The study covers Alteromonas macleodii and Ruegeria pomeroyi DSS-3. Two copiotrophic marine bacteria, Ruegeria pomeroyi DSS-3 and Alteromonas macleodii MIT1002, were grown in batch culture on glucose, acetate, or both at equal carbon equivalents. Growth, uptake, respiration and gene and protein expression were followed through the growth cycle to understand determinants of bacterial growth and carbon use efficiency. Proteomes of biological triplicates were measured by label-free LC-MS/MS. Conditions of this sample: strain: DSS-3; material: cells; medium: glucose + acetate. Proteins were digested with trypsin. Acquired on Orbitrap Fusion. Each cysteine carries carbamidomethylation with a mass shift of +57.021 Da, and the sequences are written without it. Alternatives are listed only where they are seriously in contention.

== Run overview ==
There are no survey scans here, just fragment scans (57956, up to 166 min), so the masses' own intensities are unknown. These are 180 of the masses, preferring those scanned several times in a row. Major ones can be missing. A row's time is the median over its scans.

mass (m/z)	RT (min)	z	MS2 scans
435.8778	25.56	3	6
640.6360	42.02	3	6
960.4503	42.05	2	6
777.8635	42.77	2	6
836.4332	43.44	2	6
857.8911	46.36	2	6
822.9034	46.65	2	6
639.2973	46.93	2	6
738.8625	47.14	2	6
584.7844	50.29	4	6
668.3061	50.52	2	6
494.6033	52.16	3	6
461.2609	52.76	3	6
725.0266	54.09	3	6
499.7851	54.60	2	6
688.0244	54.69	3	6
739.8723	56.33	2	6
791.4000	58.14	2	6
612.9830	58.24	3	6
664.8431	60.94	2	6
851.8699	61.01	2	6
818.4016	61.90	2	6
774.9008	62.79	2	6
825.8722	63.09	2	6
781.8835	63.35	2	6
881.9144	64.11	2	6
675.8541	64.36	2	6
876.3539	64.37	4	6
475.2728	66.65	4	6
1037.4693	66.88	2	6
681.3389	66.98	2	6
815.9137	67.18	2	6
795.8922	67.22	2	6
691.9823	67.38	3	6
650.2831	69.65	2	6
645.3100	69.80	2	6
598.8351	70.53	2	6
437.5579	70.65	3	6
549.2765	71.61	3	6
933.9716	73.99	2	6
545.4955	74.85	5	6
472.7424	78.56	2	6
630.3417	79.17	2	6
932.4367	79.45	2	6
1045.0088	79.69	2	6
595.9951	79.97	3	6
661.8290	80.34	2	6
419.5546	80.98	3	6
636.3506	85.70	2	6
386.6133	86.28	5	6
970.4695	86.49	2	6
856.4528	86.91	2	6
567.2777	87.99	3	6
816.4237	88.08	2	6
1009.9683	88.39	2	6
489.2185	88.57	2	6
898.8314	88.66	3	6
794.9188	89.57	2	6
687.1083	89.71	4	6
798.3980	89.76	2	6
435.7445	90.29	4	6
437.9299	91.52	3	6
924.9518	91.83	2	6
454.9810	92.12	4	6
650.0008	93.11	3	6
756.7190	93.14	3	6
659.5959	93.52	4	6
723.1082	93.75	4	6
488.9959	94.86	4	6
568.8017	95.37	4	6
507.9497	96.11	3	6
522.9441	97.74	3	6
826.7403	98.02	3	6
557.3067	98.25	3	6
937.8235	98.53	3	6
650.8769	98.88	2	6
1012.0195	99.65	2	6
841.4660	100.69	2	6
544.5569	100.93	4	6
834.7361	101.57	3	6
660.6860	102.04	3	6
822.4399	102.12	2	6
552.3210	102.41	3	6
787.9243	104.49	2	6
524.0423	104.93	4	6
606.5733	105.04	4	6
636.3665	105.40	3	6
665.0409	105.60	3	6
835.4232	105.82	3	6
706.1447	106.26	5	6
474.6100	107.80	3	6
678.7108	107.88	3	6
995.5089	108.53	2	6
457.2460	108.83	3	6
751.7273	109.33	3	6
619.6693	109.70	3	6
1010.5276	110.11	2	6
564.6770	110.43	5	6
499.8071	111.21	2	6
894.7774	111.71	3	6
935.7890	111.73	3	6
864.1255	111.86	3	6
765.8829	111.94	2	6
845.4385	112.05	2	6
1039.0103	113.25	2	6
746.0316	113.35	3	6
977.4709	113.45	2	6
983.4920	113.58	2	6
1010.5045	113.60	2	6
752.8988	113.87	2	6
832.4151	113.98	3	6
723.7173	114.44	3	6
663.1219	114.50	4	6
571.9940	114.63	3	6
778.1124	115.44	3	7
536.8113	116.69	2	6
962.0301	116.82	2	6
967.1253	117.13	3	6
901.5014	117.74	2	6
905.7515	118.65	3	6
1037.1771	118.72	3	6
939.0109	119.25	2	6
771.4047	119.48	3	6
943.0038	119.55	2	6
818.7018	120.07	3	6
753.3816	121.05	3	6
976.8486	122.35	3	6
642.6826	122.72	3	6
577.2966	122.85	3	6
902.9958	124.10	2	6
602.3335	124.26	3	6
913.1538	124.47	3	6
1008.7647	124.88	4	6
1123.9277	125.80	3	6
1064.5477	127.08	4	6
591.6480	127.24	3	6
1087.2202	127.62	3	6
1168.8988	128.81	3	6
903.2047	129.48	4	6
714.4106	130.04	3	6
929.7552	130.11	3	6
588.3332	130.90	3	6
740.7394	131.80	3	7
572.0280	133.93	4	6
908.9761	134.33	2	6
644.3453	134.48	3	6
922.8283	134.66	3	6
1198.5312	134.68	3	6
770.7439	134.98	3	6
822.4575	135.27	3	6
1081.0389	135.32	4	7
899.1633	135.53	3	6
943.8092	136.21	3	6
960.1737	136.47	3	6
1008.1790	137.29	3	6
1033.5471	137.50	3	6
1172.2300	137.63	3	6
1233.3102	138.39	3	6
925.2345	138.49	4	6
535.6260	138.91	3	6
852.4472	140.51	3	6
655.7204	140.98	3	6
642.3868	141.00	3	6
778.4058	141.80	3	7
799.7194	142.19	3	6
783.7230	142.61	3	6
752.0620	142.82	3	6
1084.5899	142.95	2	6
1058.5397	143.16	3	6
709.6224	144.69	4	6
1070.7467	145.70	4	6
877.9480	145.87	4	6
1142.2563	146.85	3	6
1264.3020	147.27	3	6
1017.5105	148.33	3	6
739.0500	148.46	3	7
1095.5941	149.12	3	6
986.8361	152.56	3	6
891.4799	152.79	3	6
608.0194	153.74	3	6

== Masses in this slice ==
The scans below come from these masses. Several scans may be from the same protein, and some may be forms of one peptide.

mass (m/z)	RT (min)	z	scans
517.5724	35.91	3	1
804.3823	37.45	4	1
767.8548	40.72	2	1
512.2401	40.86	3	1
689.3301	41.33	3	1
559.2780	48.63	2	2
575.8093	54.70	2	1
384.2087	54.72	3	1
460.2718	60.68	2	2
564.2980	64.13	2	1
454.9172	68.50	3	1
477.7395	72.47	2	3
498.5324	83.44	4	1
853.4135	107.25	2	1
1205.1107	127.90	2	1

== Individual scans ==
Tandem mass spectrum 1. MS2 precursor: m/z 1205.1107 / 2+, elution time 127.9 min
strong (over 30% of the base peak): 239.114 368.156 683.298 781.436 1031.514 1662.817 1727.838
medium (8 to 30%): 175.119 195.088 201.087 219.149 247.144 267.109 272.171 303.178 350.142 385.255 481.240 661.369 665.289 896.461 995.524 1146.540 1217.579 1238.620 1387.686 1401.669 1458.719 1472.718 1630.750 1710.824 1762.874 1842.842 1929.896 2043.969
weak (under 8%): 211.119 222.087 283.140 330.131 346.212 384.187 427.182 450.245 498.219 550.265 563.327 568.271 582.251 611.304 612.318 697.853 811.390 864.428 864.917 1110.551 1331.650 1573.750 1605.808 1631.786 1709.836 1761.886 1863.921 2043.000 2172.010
Fragment assignments:
175.119: y1
219.149: a2
247.144: b2
272.171: y2
346.212: b3
385.255: y3
661.369: y5
1031.514: y9
1146.540: y10
1217.579: y11
1387.686: y13
1458.719: y14
1605.808: y15
1662.817: y16
1761.886: y17
ID: FVVNSTVGFAGLADPASDFEIPR [high, 99%]
Source protein: VacJ lipoprotein, putative (SPO3727, Q5LM37)
Likely co-fragmented peptide: THELSDPGTAYQDVDAFLFGAR/2 at m/z 1205.56, with b2 239.114, y3 303.178, b3 368.156, y4 450.245, b4 481.240, y5 563.327, b5 568.271, b6 683.298, y7 781.436, y8 896.461, y9 995.524, y10 1110.551, y11 1238.620, y13 1472.718, y16 1727.838, y18 1929.896, y20 2172.010

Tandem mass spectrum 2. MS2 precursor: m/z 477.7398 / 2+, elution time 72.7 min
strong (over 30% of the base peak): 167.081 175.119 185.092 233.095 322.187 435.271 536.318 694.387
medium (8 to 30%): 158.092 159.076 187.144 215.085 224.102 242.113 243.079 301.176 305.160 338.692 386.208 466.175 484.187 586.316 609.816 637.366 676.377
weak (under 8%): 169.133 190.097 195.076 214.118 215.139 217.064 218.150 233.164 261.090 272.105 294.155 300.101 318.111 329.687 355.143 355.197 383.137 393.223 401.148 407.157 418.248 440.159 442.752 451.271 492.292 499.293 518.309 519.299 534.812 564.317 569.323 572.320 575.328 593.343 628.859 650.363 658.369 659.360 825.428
Fragment assignments:
158.092: y1-17
159.076: GT internal
175.119: y1
187.144: TL-28 internal
215.139: TL internal
233.095: a2
243.079: b2-18
261.090: b2
300.101: b3-18
305.160: y2-17
318.111: b3
322.187: y2
338.692: y6-18^2
401.148: b4-18
418.248: y3-17
435.271: y3
518.309: y4-18
536.318: y4
637.366: y5
676.377: y6-18
694.387: y6
825.428: y7
ID: EMGTTLFR [high, 99%]
Source protein: VacJ lipoprotein, putative (SPO3727, Q5LM37)
Likely co-fragmented peptide: GVHVVTVNEYLAK/3 at m/z 476.93, with y2 218.150, b3 294.155, b4 393.223, b5 492.292, b6 593.343

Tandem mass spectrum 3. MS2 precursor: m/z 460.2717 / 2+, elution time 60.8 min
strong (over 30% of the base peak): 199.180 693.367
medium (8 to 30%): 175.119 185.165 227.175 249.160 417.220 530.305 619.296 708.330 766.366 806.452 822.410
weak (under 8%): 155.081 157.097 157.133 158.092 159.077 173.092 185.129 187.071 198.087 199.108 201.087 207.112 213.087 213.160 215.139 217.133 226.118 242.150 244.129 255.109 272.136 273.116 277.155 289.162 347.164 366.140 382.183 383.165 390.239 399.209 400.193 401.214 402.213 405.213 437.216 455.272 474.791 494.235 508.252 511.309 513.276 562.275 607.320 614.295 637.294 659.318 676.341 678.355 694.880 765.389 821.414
Fragment assignments:
158.092: y1-17
175.119: y1
199.180: a2
227.175: b2
242.150: LQ internal
249.160: IY-28 internal
272.136: y2-17
277.155: IY internal
289.162: y2
390.239: b3
399.209: y3-18
400.193: y3-17
405.213: YLQ internal
417.220: y3
513.276: y4-17
530.305: y4
676.341: y5-17
693.367: y5
806.452: y6
ID: LIYLQNR [high, 99%]
Source protein: VacJ lipoprotein, putative (SPO3727, Q5LM37)
Likely co-fragmented peptide: VLAEAFDR/2 at m/z 460.75, with b2 213.160, y3 437.216, y4 508.252, y5 637.294, y6 708.330, y7 821.414

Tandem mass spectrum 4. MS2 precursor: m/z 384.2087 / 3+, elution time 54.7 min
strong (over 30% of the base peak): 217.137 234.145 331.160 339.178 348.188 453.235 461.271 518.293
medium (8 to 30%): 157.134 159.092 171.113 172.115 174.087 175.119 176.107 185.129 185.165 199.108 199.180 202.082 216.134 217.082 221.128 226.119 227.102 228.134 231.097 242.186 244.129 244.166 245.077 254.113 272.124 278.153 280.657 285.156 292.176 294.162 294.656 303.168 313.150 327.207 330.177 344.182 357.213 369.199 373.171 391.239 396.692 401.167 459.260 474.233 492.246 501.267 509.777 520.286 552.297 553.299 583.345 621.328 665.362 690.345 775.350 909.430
Fragment assignments:
216.134: y2-18
234.145: y2
242.186: b2
285.156: GLN internal
330.177: y3-18
331.160: y3-17
348.188: y3
357.213: b3
373.171: KDE internal
461.271: y4
501.267: y5-17
518.293: y5
665.362: y6
690.345: b6
909.430: y8
ID: LKDEFGLNSK [fairly high, 95%]; alternatively LKEDFGLNSK [very low, 5%]
More than one sequence is compatible with the scan.
Source protein: Ribosomal silencing factor RsfS (rsfS, Q5LX03)

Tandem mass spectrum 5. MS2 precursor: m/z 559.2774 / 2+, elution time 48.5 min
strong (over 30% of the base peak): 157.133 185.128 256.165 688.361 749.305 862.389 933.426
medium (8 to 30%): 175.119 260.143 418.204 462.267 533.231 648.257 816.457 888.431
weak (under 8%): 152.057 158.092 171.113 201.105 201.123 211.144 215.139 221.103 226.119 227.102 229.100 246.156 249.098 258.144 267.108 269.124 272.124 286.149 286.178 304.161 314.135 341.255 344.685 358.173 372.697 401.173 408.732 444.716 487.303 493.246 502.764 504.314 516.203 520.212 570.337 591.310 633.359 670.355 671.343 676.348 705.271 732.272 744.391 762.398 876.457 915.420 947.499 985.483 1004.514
Fragment assignments:
157.133: a2
158.092: y1-17
175.119: y1
185.128: b2
215.139: IT internal
256.165: b3
286.149: y2-18
286.178: AIT internal
304.161: y2
401.173: y3-17
418.204: y3
516.203: y4-17
533.231: y4
648.257: y5
732.272: y6-17
749.305: y6
862.389: y7
915.420: y8-18
933.426: y8
ID: ALAITDDNER [high, 99%]
Source protein: CBS domain protein (SPO1631, Q5LSY3)

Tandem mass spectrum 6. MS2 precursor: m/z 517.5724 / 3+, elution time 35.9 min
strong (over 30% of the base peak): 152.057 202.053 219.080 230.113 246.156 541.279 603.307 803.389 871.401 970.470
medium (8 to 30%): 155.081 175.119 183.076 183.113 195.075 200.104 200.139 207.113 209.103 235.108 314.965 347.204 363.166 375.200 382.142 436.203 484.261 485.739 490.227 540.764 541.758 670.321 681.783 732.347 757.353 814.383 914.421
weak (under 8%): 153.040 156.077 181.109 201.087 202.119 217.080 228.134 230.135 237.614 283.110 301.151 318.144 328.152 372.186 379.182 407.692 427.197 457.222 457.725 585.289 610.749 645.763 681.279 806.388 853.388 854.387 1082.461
Fragment assignments:
155.081: b2-64
175.119: y1
219.080: b2
246.156: y2
318.144: b3-64
347.204: y3
363.166: YAQ internal
379.182: y7^2
382.142: b3
407.692: y8^2
427.197: y9-18^2
436.203: y9^2
484.261: y4
485.739: y10^2
540.764: y11-18^2
541.279: y5
585.289: y12^2
670.321: y6
757.353: y7
814.383: y8
853.388: y9-18
854.387: y9-18 iso1
871.401: y9
970.470: y10
ID: AM[Oxidation]YAQVGGSEGHTAR [high, 99%]
Source protein: CBS domain protein (SPO1631, Q5LSY3)
Likely co-fragmented peptide: TQAEIDEAR/2 at m/z 516.75, with b2 230.113, b3 301.151, y3 375.200, y4 490.227, y5 603.307, y6 732.347, y7 803.389

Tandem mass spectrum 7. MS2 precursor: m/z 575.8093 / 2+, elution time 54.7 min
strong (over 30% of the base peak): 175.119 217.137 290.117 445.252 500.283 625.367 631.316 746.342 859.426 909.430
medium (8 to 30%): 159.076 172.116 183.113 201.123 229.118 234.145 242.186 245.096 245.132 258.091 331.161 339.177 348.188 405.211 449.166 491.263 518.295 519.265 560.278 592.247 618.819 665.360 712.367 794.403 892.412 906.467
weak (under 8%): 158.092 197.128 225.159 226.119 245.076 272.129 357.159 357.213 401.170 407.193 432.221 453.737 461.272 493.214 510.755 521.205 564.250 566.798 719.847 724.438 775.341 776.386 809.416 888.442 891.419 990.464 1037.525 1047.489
Same neutral mass as scan 4, at another charge and at about the same time. The peaks in common include that scan's b2, b3, y2, y3, y4, y5, y6 and y8.
Fragment assignments:
225.159: b2-17
234.145: y2
242.186: b2
331.161: y3-17
348.188: y3
357.213: b3
432.221: FGLN internal
449.166: DEFG internal
461.272: y4
500.283: y5-18
510.755: y9-17^2
518.295: y5
519.265: y9^2
566.798: precursor-18^2
665.360: y6
776.386: y7-18
794.403: y7
891.419: y8-18
892.412: y8-17
909.430: y8
1037.525: y9
ID: LKDEFGLNSK [high, 99%]
Source protein: Ribosomal silencing factor RsfS (rsfS, Q5LX03)
Likely co-fragmented peptide: TGMLDADGNVR/2 at m/z 574.77, with b2 159.076, y1 175.119, b3 290.117, y4 445.252, y5 560.278, y6 631.316, y7 746.342, y8 859.426, y9 990.464, y10 1047.489

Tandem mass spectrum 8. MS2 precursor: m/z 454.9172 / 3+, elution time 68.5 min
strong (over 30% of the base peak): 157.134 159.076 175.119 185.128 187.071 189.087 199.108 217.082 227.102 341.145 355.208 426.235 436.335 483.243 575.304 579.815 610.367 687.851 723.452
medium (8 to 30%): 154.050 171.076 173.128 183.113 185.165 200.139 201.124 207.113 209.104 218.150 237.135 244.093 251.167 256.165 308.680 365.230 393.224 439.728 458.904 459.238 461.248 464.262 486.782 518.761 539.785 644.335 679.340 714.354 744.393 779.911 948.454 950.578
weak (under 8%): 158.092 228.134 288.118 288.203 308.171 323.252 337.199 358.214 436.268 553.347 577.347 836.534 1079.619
Fragment assignments:
159.076: a2
187.071: b2
200.139: y2-18
201.124: y2-17
218.150: y2
256.165: GVV internal
308.171: VHA internal
337.199: y3-18
341.145: PEN internal
355.208: y3
393.224: GVVH internal
436.268: y4-18
553.347: y5
610.367: y6
723.452: y7
836.534: y8
950.578: y9
1079.619: y10
ID: GEPENIIGVVHAK [high, 99%]
Source protein: CBS domain protein (SPO1631, Q5LSY3)

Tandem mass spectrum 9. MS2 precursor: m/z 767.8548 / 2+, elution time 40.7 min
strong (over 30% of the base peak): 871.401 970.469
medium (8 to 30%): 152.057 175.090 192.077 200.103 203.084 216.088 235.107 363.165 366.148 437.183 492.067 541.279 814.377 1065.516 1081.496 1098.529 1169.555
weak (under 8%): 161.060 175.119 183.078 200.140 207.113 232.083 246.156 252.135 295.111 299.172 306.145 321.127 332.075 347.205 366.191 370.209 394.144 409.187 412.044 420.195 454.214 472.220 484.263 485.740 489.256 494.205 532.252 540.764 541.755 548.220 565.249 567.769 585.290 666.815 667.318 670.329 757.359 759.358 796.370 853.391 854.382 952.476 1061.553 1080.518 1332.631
Relative to scan 6, this peptide measures about 16.00 Da lighter. Shared peaks include scan 6's y5, y6, y7, y8, y9, y10, y10^2 and y12^2. Moved by the same mass: that scan's b2 to 203.084, b3 to 366.148.
Fragment assignments:
175.090: a2
175.119: y1
200.103: AQ internal
203.084: b2
207.113: YA-28 internal
235.107: YA internal
246.156: y2
295.111: MY internal
299.172: AQV internal
347.205: y3
363.165: YAQ internal
366.148: b3
437.183: b4
484.263: y4
485.740: y10^2
494.205: MYAQ internal
540.764: y11-18^2
541.279: y5
548.220: b5-17
565.249: b5
585.290: y12^2
666.815: y13^2
667.318: y13^2 iso1
670.329: y6
757.359: y7
796.370: y8-18
814.377: y8
853.391: y9-18
854.382: y9-17
871.401: y9
970.469: y10
1080.518: y11-18
1081.496: y11-17
1098.529: y11
1169.555: y12
1332.631: y13
ID: AMYAQVGGSEGHTAR [high, 99%]
Source protein: CBS domain protein (SPO1631, Q5LSY3)

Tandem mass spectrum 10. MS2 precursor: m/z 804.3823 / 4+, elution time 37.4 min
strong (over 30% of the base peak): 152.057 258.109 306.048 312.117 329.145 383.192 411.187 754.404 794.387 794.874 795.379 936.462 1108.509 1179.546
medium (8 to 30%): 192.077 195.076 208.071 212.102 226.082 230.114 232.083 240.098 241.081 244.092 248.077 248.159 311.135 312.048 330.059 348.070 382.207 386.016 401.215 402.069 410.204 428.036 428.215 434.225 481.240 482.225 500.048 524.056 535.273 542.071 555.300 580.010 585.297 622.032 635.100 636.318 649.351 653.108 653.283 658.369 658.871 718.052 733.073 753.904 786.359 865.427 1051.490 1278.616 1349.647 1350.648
Fragment assignments: -
ID: unassigned
A peptide near this m/z would explain some peaks: QEAVAGDAAGTTTGETK/2 at m/z 803.88, with y2 248.159, b2 258.109, b3 329.145, b4 428.215, y4 434.225, y5 535.273, y6 636.318, y8 794.387, y9 865.427, y10 936.462, y11 1051.490, y12 1108.509, y13 1179.546, y14 1278.616, y15 1349.647

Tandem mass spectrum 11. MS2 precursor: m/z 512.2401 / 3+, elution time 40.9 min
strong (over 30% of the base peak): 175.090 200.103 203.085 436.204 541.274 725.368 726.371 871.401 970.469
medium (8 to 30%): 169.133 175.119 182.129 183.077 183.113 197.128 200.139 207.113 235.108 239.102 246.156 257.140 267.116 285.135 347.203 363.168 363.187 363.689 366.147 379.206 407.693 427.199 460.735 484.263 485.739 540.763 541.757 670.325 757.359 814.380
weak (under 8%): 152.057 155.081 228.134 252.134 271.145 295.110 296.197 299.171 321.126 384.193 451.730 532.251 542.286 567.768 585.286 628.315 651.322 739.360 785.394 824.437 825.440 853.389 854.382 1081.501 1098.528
Same neutral mass as scan 9, at another charge and at about the same time. The peaks in common include that scan's y6, y7, y8, y9, y10, y10^2, y11 and y12^2.
Fragment assignments:
175.090: a2
175.119: y1
200.103: AQ internal
200.139: QV-28 internal
203.085: b2
207.113: YA-28 internal
228.134: QV internal
235.108: YA internal
246.156: y2
267.116: MY-28 internal
271.145: y5^2
295.110: MY internal
299.171: AQV internal
347.203: y3
363.168: YAQ internal
366.147: b3
407.693: y8^2
427.199: y9-18^2
436.204: y9^2
484.263: y4
485.739: y10^2
540.763: y11-18^2
585.286: y12^2
670.325: y6
757.359: y7
814.380: y8
853.389: y9-18
854.382: y9-17
871.401: y9
970.469: y10
1081.501: y11-17
1098.528: y11
ID: AMYAQVGGSEGHTAR [high, 99%]
Source protein: CBS domain protein (SPO1631, Q5LSY3)
Likely co-fragmented peptide: VPVPGPQNGR/2 at m/z 510.78, with b2 197.128, b3 296.197, y6 628.315, y7 725.368, y8 824.437

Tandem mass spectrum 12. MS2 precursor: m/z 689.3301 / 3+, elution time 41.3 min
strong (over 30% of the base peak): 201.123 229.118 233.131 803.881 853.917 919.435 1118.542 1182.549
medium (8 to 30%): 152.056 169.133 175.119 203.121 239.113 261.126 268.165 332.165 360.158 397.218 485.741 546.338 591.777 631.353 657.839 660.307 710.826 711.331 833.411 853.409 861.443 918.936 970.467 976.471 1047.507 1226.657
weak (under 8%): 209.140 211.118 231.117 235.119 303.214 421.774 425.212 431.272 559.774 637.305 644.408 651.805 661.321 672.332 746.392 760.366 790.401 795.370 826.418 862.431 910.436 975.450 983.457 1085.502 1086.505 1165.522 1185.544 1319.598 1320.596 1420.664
Fragment assignments:
175.119: y1
201.123: a2
203.121: MV-28 internal
211.118: TH-28 internal
229.118: b2
231.117: MV internal
235.119: HP internal
239.113: TH internal
303.214: y2
332.165: a3
360.158: b3
425.212: SVTH internal
431.272: y3
485.741: y8^2
591.777: y10^2
631.353: y5
660.307: b12^2
710.826: y12^2
711.331: y12^2 iso1
760.366: y13^2
795.370: y14-17^2
803.881: y14^2
833.411: y7
853.409: y15^2
853.917: y15^2 iso1
918.936: y16^2
919.435: y16^2 iso1
970.467: y8
983.457: y17^2
1085.502: y9
1086.505: y9 iso1
1165.522: y10-17
1182.549: y10
1319.598: b12
1320.596: b12 iso1
1420.664: y12
ID: VEMVSVTHPDHSDAEQKR with an M+1 precursor [fairly high, 90%]
Source protein: Serine--tRNA ligase (serS, Q5LR07)

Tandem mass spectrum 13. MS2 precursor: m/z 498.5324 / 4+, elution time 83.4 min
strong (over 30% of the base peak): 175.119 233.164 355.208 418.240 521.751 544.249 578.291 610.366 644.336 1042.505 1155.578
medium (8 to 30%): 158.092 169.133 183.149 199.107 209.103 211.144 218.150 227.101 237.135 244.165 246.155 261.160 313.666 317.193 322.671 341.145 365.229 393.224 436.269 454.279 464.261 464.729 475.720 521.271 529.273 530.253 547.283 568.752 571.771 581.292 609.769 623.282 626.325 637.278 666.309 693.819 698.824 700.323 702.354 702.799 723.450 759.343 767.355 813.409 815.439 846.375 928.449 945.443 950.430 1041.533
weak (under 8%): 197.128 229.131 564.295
Against scan 8, this peptide measures about 628.37 Da heavier. The peaks in common include that scan's y2, y3, y6 and y7. Shifted by that mass: scan 8's b2 to 815.439 (b7 here).
Fragment assignments:
183.149: a2
211.144: b2
218.150: y2
341.145: PEN internal
355.208: y3
393.224: GVVH internal
436.269: y4-18
454.279: y4
521.271: b9^2
578.291: b10^2
610.366: y6
626.325: b11-17^2
702.354: PVYRGE internal
723.450: y7
815.439: b7
1041.533: b9
1155.578: b10
ID: LPVYRGEPENIIGVVHAK [high, 99%]
Source protein: CBS domain protein (SPO1631, Q5LSY3)

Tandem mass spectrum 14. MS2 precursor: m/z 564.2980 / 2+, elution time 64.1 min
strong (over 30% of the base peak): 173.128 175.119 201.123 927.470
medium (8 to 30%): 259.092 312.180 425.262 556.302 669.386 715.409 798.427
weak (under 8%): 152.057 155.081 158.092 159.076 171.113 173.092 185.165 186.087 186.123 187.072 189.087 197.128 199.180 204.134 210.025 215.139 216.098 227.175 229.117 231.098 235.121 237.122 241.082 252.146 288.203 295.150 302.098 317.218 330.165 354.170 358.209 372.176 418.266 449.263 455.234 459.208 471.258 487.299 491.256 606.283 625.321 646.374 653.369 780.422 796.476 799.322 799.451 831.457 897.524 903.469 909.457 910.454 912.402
Fragment assignments:
158.092: y1-17
173.128: a2
175.119: y1
201.123: b2
229.117: VE internal
231.098: EE-28 internal
241.082: EE-18 internal
259.092: EE internal
295.150: y2-17
312.180: y2
330.165: b3
372.176: EEI internal
425.262: y3
455.234: y7-18^2
459.208: b4
556.302: y4
669.386: y5
780.422: y6-18
798.427: y6
909.457: y7-18
910.454: y7-18 iso1
927.470: y7
ID: TVEEIMLHR [high, 99%]
Source protein: CBS domain protein (SPO1631, Q5LSY3)

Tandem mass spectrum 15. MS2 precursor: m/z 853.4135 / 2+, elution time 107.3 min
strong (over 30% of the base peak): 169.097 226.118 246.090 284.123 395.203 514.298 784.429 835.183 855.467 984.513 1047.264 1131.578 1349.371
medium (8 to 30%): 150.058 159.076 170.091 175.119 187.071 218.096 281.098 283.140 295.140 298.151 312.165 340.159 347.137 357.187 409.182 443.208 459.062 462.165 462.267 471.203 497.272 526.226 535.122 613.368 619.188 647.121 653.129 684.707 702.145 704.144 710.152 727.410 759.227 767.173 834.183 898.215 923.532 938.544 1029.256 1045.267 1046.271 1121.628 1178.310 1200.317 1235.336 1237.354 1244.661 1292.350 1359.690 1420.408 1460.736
Fragment assignments:
175.119: y1
218.096: a2
246.090: b2
347.137: b3
462.165: b4
497.272: y4-17
514.298: y4
613.368: y5
727.410: y6
784.429: y7
855.467: y8
984.513: y9
1131.578: y10
1244.661: y11
1359.690: y12
1460.736: y13
ID: NMTDLFEAGNVPLER [high, 99%]
Source protein: Lipoprotein, putative (SPO3883, Q5LLN9)

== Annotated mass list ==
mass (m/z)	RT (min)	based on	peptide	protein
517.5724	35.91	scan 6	AM[Oxidation]YAQVGGSEGHTAR	CBS domain protein (Q5LSY3)
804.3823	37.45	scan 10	no label	-
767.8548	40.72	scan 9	AMYAQVGGSEGHTAR	CBS domain protein (Q5LSY3)
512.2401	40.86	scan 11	AMYAQVGGSEGHTAR	CBS domain protein (Q5LSY3)
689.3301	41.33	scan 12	VEMVSVTHPDHSDAEQKR with an M+1 precursor	serS
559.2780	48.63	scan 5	ALAITDDNER	CBS domain protein (Q5LSY3)
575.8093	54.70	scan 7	LKDEFGLNSK	rsfS
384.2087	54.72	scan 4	LKDEFGLNSK	rsfS
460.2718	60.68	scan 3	LIYLQNR	VacJ lipoprotein, putative (Q5LM37)
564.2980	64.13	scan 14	TVEEIMLHR	CBS domain protein (Q5LSY3)
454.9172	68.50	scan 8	GEPENIIGVVHAK	CBS domain protein (Q5LSY3)
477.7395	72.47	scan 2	EMGTTLFR	VacJ lipoprotein, putative (Q5LM37)
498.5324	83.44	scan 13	LPVYRGEPENIIGVVHAK	CBS domain protein (Q5LSY3)
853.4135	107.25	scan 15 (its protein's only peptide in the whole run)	NMTDLFEAGNVPLER	Lipoprotein, putative (Q5LLN9) (rests on one peptide)
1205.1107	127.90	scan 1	FVVNSTVGFAGLADPASDFEIPR	VacJ lipoprotein, putative (Q5LM37)

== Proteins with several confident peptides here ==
- Scans 1, 2 and 3: 3 peptides of VacJ lipoprotein, putative (SPO3727, Q5LM37). These scans cover residues 102-132 and 224-230 of its 268 residues.
- Scans 5, 6, 8, 9, 11, 13 and 14: 5 peptides of CBS domain protein (SPO1631, Q5LSY3). These scans cover residues 58-67, 211-219, 246-263 and 268-282 of its 435 residues.